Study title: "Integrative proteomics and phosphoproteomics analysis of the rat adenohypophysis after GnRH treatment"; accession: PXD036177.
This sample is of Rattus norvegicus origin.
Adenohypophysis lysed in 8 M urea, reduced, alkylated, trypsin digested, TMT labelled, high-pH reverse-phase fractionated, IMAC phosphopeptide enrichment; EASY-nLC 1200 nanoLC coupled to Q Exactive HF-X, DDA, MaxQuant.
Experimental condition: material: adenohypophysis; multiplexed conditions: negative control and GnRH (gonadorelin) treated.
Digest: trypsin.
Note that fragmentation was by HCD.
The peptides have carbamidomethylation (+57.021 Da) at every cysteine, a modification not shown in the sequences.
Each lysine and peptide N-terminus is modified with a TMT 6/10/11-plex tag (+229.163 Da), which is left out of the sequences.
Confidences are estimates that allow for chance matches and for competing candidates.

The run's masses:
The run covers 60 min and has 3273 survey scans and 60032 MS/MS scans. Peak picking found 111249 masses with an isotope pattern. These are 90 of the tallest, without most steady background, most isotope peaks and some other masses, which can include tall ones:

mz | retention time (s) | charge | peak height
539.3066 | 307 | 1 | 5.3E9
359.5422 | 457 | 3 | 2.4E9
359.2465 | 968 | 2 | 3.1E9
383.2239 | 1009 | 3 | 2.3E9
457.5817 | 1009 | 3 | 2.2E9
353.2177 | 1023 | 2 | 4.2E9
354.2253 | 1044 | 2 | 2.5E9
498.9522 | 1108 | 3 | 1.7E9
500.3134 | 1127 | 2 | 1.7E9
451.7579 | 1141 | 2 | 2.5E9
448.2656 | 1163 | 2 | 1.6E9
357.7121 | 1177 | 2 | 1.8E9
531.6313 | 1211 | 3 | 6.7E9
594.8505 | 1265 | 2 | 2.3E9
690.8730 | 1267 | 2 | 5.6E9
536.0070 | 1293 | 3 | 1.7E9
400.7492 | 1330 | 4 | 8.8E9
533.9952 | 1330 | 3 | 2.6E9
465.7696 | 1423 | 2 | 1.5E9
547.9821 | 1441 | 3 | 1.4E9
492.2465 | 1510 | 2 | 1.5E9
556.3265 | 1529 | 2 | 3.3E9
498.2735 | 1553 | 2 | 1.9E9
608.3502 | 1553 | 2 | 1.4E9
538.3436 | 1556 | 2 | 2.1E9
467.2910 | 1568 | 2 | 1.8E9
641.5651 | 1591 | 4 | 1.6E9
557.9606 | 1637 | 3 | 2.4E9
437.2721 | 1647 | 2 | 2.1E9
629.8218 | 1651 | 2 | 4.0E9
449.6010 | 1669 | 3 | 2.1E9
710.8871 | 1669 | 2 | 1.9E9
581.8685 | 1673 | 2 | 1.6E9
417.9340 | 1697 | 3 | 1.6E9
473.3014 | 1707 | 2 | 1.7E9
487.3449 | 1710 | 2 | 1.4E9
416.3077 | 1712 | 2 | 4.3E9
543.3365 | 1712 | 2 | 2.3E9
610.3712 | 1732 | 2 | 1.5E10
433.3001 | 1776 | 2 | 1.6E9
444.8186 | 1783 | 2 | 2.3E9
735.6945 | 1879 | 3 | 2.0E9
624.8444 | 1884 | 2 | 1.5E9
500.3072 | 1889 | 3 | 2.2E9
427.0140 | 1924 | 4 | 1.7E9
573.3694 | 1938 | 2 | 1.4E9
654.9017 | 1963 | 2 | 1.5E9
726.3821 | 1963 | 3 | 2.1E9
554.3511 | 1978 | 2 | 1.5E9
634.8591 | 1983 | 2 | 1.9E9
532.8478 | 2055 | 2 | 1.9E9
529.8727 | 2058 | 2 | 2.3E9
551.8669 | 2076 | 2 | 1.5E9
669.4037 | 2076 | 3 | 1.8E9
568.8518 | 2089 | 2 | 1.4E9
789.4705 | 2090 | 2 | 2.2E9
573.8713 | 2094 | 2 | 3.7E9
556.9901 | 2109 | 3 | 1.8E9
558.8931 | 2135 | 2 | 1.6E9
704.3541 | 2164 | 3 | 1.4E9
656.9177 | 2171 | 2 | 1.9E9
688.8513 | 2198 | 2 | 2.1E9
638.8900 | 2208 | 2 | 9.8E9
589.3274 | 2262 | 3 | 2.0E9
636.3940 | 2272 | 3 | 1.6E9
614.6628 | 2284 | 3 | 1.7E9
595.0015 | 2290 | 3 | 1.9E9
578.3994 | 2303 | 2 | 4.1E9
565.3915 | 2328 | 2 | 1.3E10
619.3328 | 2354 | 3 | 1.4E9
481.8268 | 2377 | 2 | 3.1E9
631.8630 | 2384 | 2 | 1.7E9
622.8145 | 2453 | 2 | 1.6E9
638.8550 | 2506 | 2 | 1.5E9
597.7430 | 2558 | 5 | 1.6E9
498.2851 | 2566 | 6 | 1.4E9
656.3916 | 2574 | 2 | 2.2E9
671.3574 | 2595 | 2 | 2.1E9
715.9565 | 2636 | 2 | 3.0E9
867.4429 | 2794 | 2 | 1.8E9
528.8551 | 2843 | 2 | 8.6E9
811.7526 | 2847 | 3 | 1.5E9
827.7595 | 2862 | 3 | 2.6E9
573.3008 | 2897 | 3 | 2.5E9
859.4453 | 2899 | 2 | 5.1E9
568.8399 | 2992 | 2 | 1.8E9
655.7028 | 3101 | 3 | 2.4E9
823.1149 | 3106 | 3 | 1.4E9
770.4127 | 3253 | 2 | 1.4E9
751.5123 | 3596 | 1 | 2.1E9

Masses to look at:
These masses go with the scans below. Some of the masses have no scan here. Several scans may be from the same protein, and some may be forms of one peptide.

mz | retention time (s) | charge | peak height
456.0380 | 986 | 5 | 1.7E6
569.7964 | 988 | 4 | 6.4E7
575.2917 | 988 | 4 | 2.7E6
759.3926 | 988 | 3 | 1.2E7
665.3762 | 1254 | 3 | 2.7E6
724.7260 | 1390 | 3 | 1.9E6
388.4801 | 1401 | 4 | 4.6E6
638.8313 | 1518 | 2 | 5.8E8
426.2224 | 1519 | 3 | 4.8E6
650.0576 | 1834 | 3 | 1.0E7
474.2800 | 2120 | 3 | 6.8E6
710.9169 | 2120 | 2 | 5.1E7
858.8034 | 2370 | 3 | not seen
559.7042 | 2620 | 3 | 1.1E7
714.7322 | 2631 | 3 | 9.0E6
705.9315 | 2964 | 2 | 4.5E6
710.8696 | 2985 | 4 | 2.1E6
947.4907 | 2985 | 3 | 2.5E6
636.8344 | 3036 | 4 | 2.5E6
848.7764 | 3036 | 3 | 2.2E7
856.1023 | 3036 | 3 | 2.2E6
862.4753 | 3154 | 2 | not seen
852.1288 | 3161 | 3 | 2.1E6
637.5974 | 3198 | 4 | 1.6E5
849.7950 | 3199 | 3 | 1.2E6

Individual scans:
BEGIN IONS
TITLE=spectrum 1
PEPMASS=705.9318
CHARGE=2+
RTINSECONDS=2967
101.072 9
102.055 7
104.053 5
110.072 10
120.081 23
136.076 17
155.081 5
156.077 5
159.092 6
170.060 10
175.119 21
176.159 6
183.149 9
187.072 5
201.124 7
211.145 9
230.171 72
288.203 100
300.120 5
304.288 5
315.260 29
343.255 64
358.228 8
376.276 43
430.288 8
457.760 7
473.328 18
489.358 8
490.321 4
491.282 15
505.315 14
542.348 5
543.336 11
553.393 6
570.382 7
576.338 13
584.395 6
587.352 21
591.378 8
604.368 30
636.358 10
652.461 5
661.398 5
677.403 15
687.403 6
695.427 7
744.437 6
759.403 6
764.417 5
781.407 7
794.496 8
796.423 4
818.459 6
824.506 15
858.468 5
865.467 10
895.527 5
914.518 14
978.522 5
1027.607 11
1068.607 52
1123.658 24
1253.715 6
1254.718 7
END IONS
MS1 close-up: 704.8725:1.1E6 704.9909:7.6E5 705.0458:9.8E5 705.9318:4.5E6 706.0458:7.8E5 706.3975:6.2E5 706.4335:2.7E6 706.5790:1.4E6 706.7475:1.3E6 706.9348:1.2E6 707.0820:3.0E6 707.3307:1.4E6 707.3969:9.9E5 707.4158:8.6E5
Leading candidate: LPLVGDAIDLR
Confidence in the match: very strong
Next best: none in contention
From: a variant or close relative of Protein piccolo (Pclo, Q9JKS6)
What each peak is:
- y2, 288.203
- intact tag, 230.171
- b1, 343.255
- y10, 1068.607
- a1, 315.260
- b9, 1123.658
- y1, 175.119
- y5, 587.352
- b6, 824.506
- b3, 553.393
- y7, 759.403
- y8, 858.468
- b4, 652.461

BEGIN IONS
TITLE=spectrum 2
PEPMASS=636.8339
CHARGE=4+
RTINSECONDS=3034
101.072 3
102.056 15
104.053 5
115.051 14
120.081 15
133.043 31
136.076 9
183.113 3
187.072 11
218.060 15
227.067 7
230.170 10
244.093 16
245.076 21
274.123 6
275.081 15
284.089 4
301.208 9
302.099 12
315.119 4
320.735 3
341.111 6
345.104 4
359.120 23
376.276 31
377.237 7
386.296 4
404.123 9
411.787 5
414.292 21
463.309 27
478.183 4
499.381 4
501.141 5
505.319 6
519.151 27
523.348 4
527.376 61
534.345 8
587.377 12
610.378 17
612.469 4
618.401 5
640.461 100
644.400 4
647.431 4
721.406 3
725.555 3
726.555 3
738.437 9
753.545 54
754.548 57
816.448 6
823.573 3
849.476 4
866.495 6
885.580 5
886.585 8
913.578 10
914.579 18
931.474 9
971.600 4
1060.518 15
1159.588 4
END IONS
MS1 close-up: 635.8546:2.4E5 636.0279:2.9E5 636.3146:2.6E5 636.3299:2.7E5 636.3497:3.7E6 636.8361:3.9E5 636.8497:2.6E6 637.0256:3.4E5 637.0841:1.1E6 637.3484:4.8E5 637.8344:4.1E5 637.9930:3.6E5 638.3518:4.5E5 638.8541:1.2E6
Leading candidate: FPLGGDDEVMSSTLQQFSK
Confidence in the match: very strong
Next best: none in contention
From: Adaptor protein, phosphotyrosine interacting with PH domain and leucine zipper 1 (Appl1, A0ABK0M7T7)
What each peak is:
- y1, 376.276
- y2, 463.309
- y3, 610.378
- F immonium, 120.081
- E immonium, 102.056
- b8, 1060.518
- b3, 587.377
- intact tag, 230.170
- b7, 931.474
- y4, 738.437
- b1, 377.237
- y5, 866.495
- b6, 816.448
- M immonium, 104.053
- b4, 644.400
- b9, 1159.588
- internal-GGDD, 345.104
- y5-NH3, 849.476
- y4-NH3, 721.406
- Q immonium, 101.072

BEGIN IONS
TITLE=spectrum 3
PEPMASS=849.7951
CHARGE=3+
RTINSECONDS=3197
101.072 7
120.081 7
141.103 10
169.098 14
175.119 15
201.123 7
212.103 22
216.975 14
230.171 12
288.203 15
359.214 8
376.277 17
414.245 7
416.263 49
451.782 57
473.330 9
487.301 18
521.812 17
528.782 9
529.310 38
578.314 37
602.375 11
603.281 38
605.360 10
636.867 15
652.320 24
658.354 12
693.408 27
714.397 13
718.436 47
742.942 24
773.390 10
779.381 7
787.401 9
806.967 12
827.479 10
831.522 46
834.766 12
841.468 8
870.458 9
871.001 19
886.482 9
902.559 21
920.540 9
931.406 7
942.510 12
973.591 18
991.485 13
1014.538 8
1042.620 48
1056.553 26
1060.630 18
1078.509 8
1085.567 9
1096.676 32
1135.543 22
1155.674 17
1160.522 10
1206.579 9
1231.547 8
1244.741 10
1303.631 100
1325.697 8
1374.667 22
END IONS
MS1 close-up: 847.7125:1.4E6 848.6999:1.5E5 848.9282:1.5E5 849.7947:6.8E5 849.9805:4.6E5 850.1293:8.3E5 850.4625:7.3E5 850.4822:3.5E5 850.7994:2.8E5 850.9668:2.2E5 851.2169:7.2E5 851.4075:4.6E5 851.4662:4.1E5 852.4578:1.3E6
Leading candidate: EVFLLAASIAPAGSGFEEPGTVR
Confidence in the match: very strong
Next best: none in contention
From: ADP-ribosylation factor like GTPase 10 (Arl10, A0A8I6AS90)
What each peak is:
- y13, 1303.631
- b8-H2O, 1042.620
- b4, 718.436
- b5, 831.522
- y5, 529.310
- y13^2, 652.320
- y11, 1135.543
- y14, 1374.667
- b6, 902.559
- b8, 1060.630
- b7, 973.591
- y1, 175.119
- internal-AP, 169.098
- y9, 991.485
- intact tag, 230.171
- y6, 658.354
- internal-AP-CO, 141.103
- b10, 1244.741
- y12, 1206.579
- y7, 787.401
- y10, 1078.509
- b1, 359.214
- internal-SI, 201.123
- y16-NH3^2, 779.381
- F immonium, 120.081
- y4-H2O, 414.245

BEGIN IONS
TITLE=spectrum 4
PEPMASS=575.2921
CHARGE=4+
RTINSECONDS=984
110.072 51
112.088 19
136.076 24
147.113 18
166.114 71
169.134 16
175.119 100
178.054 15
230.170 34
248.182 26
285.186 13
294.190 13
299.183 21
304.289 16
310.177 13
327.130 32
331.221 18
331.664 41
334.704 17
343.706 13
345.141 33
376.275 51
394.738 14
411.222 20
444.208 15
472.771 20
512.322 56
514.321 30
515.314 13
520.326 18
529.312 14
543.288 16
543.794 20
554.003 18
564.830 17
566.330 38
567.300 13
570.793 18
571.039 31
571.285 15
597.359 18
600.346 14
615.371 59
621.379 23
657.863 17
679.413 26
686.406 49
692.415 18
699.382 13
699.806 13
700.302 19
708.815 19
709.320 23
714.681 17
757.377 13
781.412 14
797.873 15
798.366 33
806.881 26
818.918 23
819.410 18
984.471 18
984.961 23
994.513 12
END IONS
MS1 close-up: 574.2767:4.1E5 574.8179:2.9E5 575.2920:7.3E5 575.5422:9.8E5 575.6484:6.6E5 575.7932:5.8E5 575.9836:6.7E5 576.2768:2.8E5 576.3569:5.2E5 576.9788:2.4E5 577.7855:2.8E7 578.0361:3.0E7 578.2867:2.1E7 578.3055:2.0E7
Leading candidate: AVNTAPVPGQTPHDESDRR + a sodium ion in place of a proton (+21.982 Da) (site open)
Confidence in the match: weak
Next best: none in contention
From: Synaptotagmin-7 (Syt7, Q62747), if the peptide is right
What each peak is:
- y1, 175.119
- y2^2, 166.114
- b4, 615.371
- H immonium, 110.072
- b5, 686.406
- y5^2, 331.664
- intact tag, 230.170
- y14-NH3^2, 798.366
- prec-NH3^4, 571.039
- b3, 514.321
- y14^2, 806.881
- y12^2 isotope, 709.320
- b14^2, 818.918
- R-NH3 immonium, 112.088
- y12^2, 708.815
- y12-NH3^2, 700.302
- prec-H2O^4, 570.793
- b17^2, 984.471
- b4-H2O, 597.359
- y2, 331.221
- y14-H2O^2, 797.873
- prec-NH3^4 isotope, 571.285
- y12-H2O^2, 699.806

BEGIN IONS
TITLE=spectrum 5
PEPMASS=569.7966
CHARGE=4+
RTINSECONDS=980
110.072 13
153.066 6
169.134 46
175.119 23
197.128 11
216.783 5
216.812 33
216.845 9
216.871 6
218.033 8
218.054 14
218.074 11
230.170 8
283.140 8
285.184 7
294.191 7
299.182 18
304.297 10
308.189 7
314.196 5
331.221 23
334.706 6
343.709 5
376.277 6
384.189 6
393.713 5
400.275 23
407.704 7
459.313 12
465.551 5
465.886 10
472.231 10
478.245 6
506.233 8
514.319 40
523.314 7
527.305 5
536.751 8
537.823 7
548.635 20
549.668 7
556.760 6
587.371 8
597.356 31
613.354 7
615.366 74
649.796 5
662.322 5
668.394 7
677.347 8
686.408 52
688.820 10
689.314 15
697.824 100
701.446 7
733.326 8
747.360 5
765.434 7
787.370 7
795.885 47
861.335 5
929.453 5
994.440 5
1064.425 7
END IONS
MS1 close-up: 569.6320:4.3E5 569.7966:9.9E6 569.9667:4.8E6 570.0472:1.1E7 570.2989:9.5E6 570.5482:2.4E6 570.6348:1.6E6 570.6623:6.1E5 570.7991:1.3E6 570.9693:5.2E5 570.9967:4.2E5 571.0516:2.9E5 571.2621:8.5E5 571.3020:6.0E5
Leading candidate: AVNTAPVPGQTPHDESDRR
Confidence in the match: very strong
Next best: none in contention
From: Synaptotagmin-7 (Syt7, Q62747)
What each peak is:
- y12^2, 697.824
- b4, 615.366
- b5, 686.408
- y14^2, 795.885
- internal-PV-CO, 169.134
- b3, 514.319
- b4-H2O, 597.356
- y2, 331.221
- b2, 400.275
- y1, 175.119
- y12-NH3^2, 689.314
- H immonium, 110.072
- internal-PV, 197.128
- y12-H2O^2, 688.820
- internal-PGQ, 283.140
- y8^2, 506.233
- a4, 587.371
- intact tag, 230.170
- b5-H2O, 668.394
- y14-NH3^2, 787.370
- internal-NTAP, 384.189
- y9^2, 556.760
- y12^3, 465.551
- y8-NH3, 994.440
- y5, 662.322
- y2-NH3, 314.196
- y13^2, 747.360

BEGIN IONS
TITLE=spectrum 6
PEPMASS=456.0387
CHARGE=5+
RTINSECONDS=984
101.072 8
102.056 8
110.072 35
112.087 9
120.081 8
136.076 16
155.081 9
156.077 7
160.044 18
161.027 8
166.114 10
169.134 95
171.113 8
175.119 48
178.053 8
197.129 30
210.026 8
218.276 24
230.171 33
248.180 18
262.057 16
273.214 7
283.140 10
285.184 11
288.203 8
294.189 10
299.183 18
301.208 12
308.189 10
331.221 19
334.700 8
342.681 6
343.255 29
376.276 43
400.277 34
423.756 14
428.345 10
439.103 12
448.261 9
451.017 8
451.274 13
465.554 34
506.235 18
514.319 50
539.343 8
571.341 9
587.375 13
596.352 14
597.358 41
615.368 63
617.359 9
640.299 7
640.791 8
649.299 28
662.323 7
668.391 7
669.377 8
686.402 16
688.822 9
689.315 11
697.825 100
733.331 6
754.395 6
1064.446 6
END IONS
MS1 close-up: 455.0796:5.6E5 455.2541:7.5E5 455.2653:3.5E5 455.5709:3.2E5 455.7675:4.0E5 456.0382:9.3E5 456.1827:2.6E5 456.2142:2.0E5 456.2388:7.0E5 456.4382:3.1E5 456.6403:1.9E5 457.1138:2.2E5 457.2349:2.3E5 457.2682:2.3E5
Same neutral mass as scan 5, at another charge and at about the same time. Recurring here: that scan's b4, b5, y1, y2, y5, y8^2, y12^2 and y12^3.
Leading candidate: AVNTAPVPGQTPHDESDRR
Confidence in the match: very strong
Next best: none in contention
From: Synaptotagmin-7 (Syt7, Q62747)
What each peak is:
- y12^2, 697.825
- internal-PV-CO, 169.134
- b4, 615.368
- b3, 514.319
- y1, 175.119
- b4-H2O, 597.358
- H immonium, 110.072
- b2, 400.277
- y12^3, 465.554
- intact tag, 230.171
- internal-PV, 197.129
- y11^2, 649.299
- y2, 331.221
- y8^2, 506.235
- b5, 686.402
- a4, 587.375
- b1, 301.208
- y12-NH3^2, 689.315
- internal-PGQ, 283.140
- y2^2, 166.114
- R-NH3 immonium, 112.087
- y12-H2O^2, 688.822
- internal-PG, 155.081
- E immonium, 102.056
- Q immonium, 101.072
- y11-NH3^2, 640.791
- b5-NH3, 669.377
- a1, 273.214
- y5, 662.323
- b5-H2O, 668.391
- y11-H2O^2, 640.299

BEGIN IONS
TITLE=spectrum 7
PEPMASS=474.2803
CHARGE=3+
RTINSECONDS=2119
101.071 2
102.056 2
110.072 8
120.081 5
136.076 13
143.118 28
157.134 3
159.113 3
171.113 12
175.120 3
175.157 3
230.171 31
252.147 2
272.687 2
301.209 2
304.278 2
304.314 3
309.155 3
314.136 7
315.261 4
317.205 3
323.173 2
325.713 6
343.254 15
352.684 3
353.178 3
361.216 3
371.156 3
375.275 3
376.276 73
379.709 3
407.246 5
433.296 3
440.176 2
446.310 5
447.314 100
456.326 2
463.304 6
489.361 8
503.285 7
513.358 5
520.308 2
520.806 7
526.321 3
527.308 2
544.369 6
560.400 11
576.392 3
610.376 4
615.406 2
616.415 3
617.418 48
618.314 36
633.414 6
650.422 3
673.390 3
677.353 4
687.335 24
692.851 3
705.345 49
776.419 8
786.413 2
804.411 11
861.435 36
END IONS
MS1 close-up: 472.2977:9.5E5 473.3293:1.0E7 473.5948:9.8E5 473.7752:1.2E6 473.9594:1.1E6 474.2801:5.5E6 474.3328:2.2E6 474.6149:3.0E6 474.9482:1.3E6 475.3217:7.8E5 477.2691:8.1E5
Leading candidate: ICDSVGLAK
Confidence in the match: very strong
Next best: none in contention
From: Adaptor protein, phosphotyrosine interacting with PH domain and leucine zipper 1 (Appl1, A0ABK0M7T7)
What each peak is:
- y2, 447.314
- y1, 376.276
- b4, 705.345
- y4, 617.418
- b6, 861.435
- b3, 618.314
- intact tag, 230.171
- internal-GL-CO, 143.118
- b4-H2O, 687.335
- b1, 343.254
- internal-GL, 171.113
- y3, 560.400
- b5, 804.411
- a5, 776.419
- b2, 503.285
- a1, 315.261
- a4, 677.353

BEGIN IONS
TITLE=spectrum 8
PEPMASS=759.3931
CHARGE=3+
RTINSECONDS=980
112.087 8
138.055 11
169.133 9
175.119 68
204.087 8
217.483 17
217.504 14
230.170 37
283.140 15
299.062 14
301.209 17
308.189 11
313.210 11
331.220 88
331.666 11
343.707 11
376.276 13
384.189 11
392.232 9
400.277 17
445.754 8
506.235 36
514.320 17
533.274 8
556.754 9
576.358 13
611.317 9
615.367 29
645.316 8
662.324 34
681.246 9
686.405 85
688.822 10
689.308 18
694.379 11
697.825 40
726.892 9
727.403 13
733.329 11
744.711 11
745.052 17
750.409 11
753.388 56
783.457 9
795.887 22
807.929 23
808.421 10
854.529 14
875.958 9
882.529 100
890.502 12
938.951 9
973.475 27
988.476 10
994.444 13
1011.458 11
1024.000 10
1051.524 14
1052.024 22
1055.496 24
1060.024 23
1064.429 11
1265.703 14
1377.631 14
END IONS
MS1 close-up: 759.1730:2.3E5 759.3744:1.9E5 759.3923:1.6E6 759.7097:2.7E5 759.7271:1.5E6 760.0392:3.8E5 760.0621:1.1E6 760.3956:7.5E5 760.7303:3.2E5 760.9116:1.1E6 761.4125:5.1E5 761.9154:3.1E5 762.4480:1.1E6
Same neutral mass as scan 5, at another charge and at about the same time. Recurring here: that scan's b5, y1, y2, y5, y8^2, y9^2, y12^2 and y14^2.
Leading candidate: AVNTAPVPGQTPHDESDRR
Confidence in the match: very strong
Next best: none in contention
From: Synaptotagmin-7 (Syt7, Q62747)
What each peak is:
- b7, 882.529
- y2, 331.220
- b5, 686.405
- y1, 175.119
- prec-H2O^3, 753.388
- y12^2, 697.825
- intact tag, 230.170
- y8^2, 506.235
- y5, 662.324
- b4, 615.367
- b17^2, 973.475
- b14^2, 807.929
- y14^2, 795.887
- b18^2 isotope, 1052.024
- y12-NH3^2, 689.308
- b1, 301.209
- b3, 514.320
- b2, 400.277
- internal-PGQ, 283.140
- b11, 1265.703
- y12-NH3, 1377.631
- a7, 854.529
- b18^2, 1051.524
- y8-NH3, 994.444
- y2-H2O, 313.210
- internal-NTAP, 384.189
- y8, 1011.458
- b13^2, 750.409
- y5^2, 331.666
- y18^2, 988.476
- y12-H2O^2, 688.822
- y17^2, 938.951
- b6, 783.457
- y9^2, 556.754
- internal-PHDESD, 681.246
- R-NH3 immonium, 112.087
- y4, 533.274

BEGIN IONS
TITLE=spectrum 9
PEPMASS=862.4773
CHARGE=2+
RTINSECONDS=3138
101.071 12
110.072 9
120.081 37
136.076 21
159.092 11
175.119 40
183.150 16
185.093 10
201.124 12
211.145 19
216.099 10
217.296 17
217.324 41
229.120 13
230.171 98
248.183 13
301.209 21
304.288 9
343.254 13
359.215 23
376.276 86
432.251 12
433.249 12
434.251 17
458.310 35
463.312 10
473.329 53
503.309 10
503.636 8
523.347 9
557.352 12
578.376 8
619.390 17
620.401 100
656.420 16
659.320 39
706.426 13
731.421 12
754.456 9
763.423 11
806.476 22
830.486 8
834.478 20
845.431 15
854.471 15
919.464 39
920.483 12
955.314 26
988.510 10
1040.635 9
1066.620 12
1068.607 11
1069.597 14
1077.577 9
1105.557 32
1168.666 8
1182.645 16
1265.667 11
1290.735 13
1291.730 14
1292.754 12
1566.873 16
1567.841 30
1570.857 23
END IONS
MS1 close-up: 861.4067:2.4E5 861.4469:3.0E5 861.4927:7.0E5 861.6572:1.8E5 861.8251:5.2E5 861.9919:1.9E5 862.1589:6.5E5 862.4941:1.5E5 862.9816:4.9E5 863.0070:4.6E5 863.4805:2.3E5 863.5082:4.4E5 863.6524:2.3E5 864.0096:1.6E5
Leading candidate: no peptide assigned

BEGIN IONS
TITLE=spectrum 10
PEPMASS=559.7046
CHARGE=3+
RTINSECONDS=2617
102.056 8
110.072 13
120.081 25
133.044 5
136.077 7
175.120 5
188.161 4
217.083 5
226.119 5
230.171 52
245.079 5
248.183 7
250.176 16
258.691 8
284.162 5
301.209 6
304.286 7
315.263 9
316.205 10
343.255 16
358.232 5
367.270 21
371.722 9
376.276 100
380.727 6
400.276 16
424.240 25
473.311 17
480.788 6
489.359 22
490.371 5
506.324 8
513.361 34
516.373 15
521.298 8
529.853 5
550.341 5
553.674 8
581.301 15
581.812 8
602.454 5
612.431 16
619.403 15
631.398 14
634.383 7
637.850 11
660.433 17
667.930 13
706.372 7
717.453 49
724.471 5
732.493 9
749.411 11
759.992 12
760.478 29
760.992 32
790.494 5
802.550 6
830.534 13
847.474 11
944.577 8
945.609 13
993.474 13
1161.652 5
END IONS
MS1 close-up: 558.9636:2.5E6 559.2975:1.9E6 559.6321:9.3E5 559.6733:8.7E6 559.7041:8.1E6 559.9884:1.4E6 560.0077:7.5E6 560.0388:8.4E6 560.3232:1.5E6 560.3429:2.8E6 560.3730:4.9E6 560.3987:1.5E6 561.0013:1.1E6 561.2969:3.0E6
Leading candidate: IYLLPDKK
Confidence in the match: very strong
Next best: none in contention
From: Synaptotagmin-7 (Syt7, Q62747)
What each peak is:
- y1, 376.276
- intact tag, 230.171
- y2^2, 367.270
- y4^2, 473.311
- b1, 343.255
- b3, 619.403
- y7^2, 667.930
- y4, 945.609
- y3-H2O, 830.534
- b4, 732.493
- a1, 315.263
- b6, 944.577
- b2, 506.324
- Y immonium, 136.077
- y5^2, 529.853

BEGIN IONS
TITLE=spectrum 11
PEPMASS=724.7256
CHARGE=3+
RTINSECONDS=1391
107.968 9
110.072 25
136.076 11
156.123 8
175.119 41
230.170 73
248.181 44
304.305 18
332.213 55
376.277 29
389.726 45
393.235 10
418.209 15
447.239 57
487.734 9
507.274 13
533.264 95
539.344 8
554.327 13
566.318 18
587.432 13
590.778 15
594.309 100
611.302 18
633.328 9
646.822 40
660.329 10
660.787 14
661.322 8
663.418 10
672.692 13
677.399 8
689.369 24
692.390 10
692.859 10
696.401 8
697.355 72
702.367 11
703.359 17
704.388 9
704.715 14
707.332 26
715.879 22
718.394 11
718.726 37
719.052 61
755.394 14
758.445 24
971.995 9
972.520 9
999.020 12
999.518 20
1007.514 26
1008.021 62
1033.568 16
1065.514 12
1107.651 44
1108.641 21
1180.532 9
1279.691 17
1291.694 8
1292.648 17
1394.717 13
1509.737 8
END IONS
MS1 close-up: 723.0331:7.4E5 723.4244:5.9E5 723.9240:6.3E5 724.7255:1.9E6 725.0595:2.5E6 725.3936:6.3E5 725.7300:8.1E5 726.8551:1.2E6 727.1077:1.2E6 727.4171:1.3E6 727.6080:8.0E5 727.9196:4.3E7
Leading candidate: KIYEDGDDDMKR
Confidence in the match: very strong
Next best: none in contention
From: Calcyclin-binding protein (Cacybp, Q6AYK6)
What each peak is:
- y7^2, 533.264
- intact tag, 230.170
- prec-NH3^3, 719.052
- y5^2, 447.239
- y3^2, 332.213
- y4^2, 389.726
- b5, 1107.651
- y1, 175.119
- prec-H2O^3, 718.726
- b11^2, 999.518
- b7, 1279.691
- y8^2, 590.778
- b8, 1394.717
- b1, 587.432
- b5^2, 554.327
- y7, 1065.514
- Y immonium, 136.076
- y3, 663.418
- y8, 1180.532
- b9, 1509.737

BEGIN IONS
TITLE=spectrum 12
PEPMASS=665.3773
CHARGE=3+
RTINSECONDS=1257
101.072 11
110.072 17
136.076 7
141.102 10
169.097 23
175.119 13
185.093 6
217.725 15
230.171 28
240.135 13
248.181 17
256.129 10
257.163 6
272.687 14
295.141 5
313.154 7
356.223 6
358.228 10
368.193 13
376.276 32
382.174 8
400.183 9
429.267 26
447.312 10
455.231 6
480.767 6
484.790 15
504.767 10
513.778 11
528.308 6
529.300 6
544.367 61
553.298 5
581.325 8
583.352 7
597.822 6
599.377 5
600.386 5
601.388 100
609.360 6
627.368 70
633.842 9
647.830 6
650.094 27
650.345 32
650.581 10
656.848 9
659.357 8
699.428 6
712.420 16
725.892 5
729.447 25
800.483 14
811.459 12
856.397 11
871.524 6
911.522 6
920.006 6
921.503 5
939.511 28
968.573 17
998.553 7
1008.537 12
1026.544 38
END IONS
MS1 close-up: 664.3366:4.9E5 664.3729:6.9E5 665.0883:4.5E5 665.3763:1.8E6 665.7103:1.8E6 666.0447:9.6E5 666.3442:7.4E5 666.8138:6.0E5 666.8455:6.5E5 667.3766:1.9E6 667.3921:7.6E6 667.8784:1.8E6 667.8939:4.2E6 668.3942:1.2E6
Leading candidate: QAPTPSQSPAAQGPAK
Confidence in the match: very strong
Next best: none in contention
From: Protein piccolo (Pclo, Q9JKS6)
What each peak is:
- y4, 601.388
- b4, 627.368
- y3, 544.367
- b8, 1026.544
- y1, 376.276
- intact tag, 230.171
- b7, 939.511
- b2, 429.267
- y5, 729.447
- internal-AP, 169.097
- y8, 968.573
- y5-NH3, 712.420
- y8^2, 484.790
- y3^2, 272.687
- y6, 800.483
- internal-PAA, 240.135
- internal-PAAQ, 368.193
- b6, 811.459
- b8-H2O, 1008.537
- Q immonium, 101.072
- b1, 358.228
- internal-SPA, 256.129
- internal-AP-CO, 141.102
- y2, 447.312
- internal-PSQS, 400.183
- internal-PSQ, 313.154
- a8, 998.553
- y9^2, 528.308
- internal-PS, 185.093
- y7, 871.524
- b4-H2O, 609.360
- a7, 911.522
- internal-PSQ-H2O, 295.141
- a4, 599.377
- y13-H2O^2, 725.892
- b7-H2O, 921.503

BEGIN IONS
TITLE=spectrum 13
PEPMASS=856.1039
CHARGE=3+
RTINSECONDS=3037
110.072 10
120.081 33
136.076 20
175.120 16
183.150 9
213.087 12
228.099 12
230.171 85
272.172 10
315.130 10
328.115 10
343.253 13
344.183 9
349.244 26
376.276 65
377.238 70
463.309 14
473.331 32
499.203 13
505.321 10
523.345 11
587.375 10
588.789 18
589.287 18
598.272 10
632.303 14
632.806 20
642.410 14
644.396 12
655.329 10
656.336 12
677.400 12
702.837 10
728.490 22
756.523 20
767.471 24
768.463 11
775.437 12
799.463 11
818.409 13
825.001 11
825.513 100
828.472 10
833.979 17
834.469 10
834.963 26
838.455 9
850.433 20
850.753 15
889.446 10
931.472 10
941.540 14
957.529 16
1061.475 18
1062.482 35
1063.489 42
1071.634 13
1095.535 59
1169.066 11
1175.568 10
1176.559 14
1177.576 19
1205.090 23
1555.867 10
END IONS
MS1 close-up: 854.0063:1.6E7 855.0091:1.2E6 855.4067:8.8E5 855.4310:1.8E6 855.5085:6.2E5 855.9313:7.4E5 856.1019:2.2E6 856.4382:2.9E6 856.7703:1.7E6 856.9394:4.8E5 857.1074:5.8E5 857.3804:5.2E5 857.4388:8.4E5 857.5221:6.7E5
Leading candidate: FPLGGDDEVMSSTLQQFSK + a sodium ion in place of a proton (+21.982 Da) (site open)
Confidence in the match: weak
Next best: none in contention
From: Adaptor protein, phosphotyrosine interacting with PH domain and leucine zipper 1 (Appl1, A0ABK0M7T7), if the peptide is right
What each peak is:
- intact tag, 230.171
- b1, 377.238
- y1, 376.276
- y18^2, 1095.535
- F immonium, 120.081
- a1, 349.244
- prec-NH3^3, 850.433
- y2, 463.309
- y12^2, 818.409
- b4, 644.396
- b3, 587.375
- b7, 931.472

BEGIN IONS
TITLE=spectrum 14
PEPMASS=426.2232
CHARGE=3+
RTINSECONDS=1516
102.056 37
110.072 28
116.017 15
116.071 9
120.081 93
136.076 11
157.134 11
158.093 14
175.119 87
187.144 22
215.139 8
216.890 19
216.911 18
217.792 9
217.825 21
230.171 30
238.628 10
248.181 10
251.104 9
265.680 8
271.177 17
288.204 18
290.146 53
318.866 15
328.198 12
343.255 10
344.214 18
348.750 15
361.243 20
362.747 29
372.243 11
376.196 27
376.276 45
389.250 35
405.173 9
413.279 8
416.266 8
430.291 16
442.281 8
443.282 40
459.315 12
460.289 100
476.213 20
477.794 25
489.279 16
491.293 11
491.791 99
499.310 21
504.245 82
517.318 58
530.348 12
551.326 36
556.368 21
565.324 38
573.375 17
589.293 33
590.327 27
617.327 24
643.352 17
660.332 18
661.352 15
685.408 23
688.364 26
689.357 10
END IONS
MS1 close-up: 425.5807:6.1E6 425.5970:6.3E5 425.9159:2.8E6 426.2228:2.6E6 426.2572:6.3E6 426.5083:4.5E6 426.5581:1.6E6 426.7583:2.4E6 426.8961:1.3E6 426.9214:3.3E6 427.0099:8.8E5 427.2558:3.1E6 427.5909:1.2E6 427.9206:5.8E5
Leading candidate: NCLALADDR
Confidence in the match: very strong
Next best: none in contention
From: Core histone macro-H2A.1 (Macroh2a1, Q02874)
What each peak is:
- y1, 175.119
- b2, 504.245
- y2, 290.146
- y5, 589.293
- intact tag, 230.171
- b4, 688.364
- b3, 617.327
- y4, 476.213
- b1, 344.214
- y6, 660.332
- y1-NH3, 158.093
- y3, 405.173
Another precursor seems to contribute: LSSPATLNSR (3+), giving y3 376.196, y4 489.279, b3 517.318, y5 590.327, b5 685.408

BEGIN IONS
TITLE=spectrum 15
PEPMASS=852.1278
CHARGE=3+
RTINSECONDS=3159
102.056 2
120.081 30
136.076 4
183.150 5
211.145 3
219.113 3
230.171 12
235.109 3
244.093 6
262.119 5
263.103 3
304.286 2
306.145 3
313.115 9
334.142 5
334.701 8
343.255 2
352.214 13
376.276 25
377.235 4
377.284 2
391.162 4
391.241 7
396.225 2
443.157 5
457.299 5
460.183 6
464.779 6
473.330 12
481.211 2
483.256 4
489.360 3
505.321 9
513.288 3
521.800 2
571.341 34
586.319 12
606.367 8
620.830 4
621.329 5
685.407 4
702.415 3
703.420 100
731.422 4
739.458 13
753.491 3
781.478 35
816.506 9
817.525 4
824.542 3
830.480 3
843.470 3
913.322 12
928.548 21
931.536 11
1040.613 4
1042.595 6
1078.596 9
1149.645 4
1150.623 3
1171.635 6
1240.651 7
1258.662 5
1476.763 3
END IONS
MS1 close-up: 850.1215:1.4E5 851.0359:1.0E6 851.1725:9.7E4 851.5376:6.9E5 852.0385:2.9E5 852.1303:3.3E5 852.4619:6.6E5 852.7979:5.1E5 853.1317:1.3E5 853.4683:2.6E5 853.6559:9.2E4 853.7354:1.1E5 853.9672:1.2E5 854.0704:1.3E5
Leading candidate: NLNPIFNESFAFDIPTEK
Confidence in the match: very strong
Next best: none in contention
From: Synaptotagmin-7 (Syt7, Q62747)
What each peak is:
- y4, 703.420
- b5, 781.478
- b3, 571.341
- F immonium, 120.081
- y1, 376.276
- b6, 928.548
- y4^2, 352.214
- intact tag, 230.171
- y6, 931.536
- y2, 505.321
- y7, 1078.596
- y5, 816.506
- y3, 606.367
- b9-H2O, 1240.651
- b8, 1171.635
- internal-NE, 244.093
- b7, 1042.595
- internal-AFD, 334.142
- internal-FN, 262.119
- internal-PI-CO, 183.150
- b9, 1258.662
- b2, 457.299
- y8, 1149.645
- y4-H2O, 685.407
- internal-FNE, 391.162
- internal-PI, 211.145
- b11, 1476.763
- internal-FA, 219.113
- internal-SF, 235.109
- internal-FD, 263.103
- internal-SFA, 306.145
- internal-FAFD, 481.211
- E immonium, 102.056

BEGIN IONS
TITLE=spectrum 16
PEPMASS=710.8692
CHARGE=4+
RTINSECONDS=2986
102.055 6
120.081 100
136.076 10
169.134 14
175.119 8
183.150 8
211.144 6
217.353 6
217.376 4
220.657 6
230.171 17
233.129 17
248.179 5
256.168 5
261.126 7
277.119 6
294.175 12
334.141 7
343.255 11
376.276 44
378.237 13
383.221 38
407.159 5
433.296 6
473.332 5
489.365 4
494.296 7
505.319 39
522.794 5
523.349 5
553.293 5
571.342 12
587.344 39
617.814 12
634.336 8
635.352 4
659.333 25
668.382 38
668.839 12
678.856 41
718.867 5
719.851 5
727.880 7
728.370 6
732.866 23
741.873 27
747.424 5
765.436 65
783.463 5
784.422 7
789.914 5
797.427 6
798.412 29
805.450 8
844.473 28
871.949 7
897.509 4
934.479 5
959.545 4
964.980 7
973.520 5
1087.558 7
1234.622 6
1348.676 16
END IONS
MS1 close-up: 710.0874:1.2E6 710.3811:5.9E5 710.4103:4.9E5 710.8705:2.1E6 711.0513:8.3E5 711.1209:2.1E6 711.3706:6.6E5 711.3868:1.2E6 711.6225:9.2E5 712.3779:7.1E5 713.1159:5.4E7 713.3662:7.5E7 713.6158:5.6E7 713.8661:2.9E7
Leading candidate: NLNPHWNETFLFEGFPYEK
Confidence in the match: very strong
Next best: none in contention
From: Synaptotagmin-7 (Syt7, Q62747)
What each peak is:
- F immonium, 120.081
- y4, 765.436
- y1, 376.276
- y2, 505.319
- y4^2, 383.221
- b11^2, 798.412
- b10^2, 741.873
- b9-H2O^2, 659.333
- b10-H2O^2, 732.866
- intact tag, 230.171
- internal-PY-CO, 233.129
- b3, 571.342
- b8^2, 617.814
- Y immonium, 136.076
- b5, 805.450
- internal-PY, 261.126
- internal-FEG, 334.141
- b14^2, 964.980
- b12^2, 871.949
- b7-H2O, 1087.558
- E immonium, 102.055
- b8, 1234.622
- internal-FE, 277.119
- b7^2, 553.293
- b6-H2O, 973.520
- y4-H2O, 747.424

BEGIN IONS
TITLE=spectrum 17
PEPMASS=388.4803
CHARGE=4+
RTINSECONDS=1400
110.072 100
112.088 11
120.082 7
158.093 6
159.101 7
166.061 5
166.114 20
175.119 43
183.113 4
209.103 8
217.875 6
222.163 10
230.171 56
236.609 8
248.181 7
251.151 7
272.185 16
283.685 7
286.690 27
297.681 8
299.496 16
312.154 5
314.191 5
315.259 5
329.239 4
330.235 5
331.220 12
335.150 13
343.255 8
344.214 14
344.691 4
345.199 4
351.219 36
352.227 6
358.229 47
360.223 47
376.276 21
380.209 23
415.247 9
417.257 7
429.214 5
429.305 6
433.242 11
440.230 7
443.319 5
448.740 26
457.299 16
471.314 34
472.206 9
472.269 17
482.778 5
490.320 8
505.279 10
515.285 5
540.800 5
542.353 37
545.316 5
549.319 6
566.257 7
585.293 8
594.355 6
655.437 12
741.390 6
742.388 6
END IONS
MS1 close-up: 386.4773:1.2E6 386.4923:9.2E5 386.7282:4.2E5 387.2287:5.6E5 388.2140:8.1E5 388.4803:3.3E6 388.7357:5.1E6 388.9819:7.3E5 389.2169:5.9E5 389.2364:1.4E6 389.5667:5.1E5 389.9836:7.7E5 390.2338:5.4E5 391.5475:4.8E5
Leading candidate: QIALHAELDRR
Confidence in the match: very strong
Next best: none in contention
From: Adaptor protein, phosphotyrosine interacting with PH domain and leucine zipper 1 (Appl1, A0ABK0M7T7)
What each peak is:
- H immonium, 110.072
- intact tag, 230.171
- b1, 358.229
- y1, 175.119
- b3, 542.353
- b2, 471.314
- y7^2, 448.740
- y6^2, 380.209
- y2^2, 166.114
- y7^3, 299.496
- b4, 655.437
- y2, 331.220
- R-NH3 immonium, 112.088
- y8^2, 505.279
- internal-HA, 209.103
- y7-NH3^2, 440.230
- internal-LH, 251.151
- y6-NH3, 742.388
- y1-NH3, 158.093
- a1, 330.235
- y9^2, 540.800
- a2, 443.319
- y2-NH3, 314.191
- y5^2, 344.691

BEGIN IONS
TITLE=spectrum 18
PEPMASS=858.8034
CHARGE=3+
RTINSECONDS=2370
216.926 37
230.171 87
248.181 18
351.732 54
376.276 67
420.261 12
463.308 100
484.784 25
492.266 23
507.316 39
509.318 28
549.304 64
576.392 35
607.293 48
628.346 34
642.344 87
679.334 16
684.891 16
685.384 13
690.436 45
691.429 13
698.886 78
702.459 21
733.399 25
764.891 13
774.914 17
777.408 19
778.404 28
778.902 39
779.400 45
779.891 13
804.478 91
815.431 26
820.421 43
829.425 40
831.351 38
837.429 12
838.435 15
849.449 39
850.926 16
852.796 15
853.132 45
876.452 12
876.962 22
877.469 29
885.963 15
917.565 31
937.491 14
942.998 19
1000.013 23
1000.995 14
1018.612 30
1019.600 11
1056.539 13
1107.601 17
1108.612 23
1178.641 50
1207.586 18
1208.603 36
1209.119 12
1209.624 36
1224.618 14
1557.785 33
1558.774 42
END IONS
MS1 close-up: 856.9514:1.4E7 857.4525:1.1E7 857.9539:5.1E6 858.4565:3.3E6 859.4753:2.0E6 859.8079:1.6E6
Leading candidate: KDHEEWICTINNISK
Confidence in the match: very strong
Next best: none in contention
From: Adaptor protein, phosphotyrosine interacting with PH domain and leucine zipper 1 (Appl1, A0ABK0M7T7)
What each peak is:
- y2, 463.308
- y5, 804.478
- b6^2, 642.344
- intact tag, 230.171
- b7^2, 698.886
- y1, 376.276
- b5^2, 549.304
- b2^2, 351.732
- y8, 1178.641
- b8^2 isotope, 779.400
- y4, 690.436
- prec-NH3^3, 853.132
- b9-H2O^2, 820.421
- b9^2, 829.425
- b8^2, 778.902
- y3, 576.392
- y6, 917.565
- y7, 1018.612
- b10-H2O^2 isotope, 877.469
- b4^2, 484.784
- b12^2, 1000.013
- b10-H2O^2, 876.962
- b2, 702.459
- b11^2, 942.998
- b10^2, 885.963
- prec-H2O^3, 852.796
- b3^2, 420.261

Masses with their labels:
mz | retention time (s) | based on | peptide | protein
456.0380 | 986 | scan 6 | AVNTAPVPGQTPHDESDRR | Syt7
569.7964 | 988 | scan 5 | AVNTAPVPGQTPHDESDRR | Syt7
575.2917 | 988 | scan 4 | AVNTAPVPGQTPHDESDRR + a sodium ion in place of a proton (+21.982 Da) (site open) (only a guess) | Syt7, if the peptide is right
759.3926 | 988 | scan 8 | AVNTAPVPGQTPHDESDRR | Syt7
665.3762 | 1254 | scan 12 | QAPTPSQSPAAQGPAK | Pclo
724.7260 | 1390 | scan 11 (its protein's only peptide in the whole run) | KIYEDGDDDMKR | Cacybp (rests on one peptide)
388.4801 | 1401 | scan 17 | QIALHAELDRR | Appl1
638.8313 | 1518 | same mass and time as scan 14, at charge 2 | NCLALADDR | Macroh2a1
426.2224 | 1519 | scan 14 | NCLALADDR | Macroh2a1
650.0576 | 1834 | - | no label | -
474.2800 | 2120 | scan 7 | ICDSVGLAK | Appl1
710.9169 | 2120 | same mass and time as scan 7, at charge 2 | ICDSVGLAK | Appl1
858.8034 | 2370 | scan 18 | KDHEEWICTINNISK | Appl1
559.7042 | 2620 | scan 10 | IYLLPDKK | Syt7
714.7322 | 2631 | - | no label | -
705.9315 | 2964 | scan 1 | LPLVGDAIDLR | a variant or close relative of Pclo
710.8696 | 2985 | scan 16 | NLNPHWNETFLFEGFPYEK | Syt7
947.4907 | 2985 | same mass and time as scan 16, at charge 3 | NLNPHWNETFLFEGFPYEK | Syt7
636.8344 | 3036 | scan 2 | FPLGGDDEVMSSTLQQFSK | Appl1
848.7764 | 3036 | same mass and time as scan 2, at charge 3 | FPLGGDDEVMSSTLQQFSK | Appl1
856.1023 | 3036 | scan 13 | FPLGGDDEVMSSTLQQFSK with a sodium ion in place of a proton (+21.982 Da) (unlocalised) (only a guess) | Appl1, if the peptide is right
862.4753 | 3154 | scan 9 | no label | -
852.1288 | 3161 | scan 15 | NLNPIFNESFAFDIPTEK | Syt7
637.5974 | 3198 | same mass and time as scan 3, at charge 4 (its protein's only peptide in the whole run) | EVFLLAASIAPAGSGFEEPGTVR | Arl10 (rests on one peptide)
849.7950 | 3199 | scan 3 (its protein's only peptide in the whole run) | EVFLLAASIAPAGSGFEEPGTVR | Arl10 (rests on one peptide)

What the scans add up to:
- Scans 1 and 12: 2 peptides of Protein piccolo (Pclo, Q9JKS6) or of its close relatives.
- Scans 2, 7, 17 and 18: 4 peptides of Adaptor protein, phosphotyrosine interacting with PH domain and leucine zipper 1 (Appl1, A0ABK0M7T7). These scans cover residues 73-91, 361-375 and 627-646 of its 720 residues. Scan 13 may belong here too.
- Scans 5, 6, 8, 10, 15 and 16: 4 peptides of Synaptotagmin-7 (Syt7, Q62747). These scans cover residues 79-97, 177-184, 195-213 and 328-345 of its 403 residues. Scan 4 may belong here too.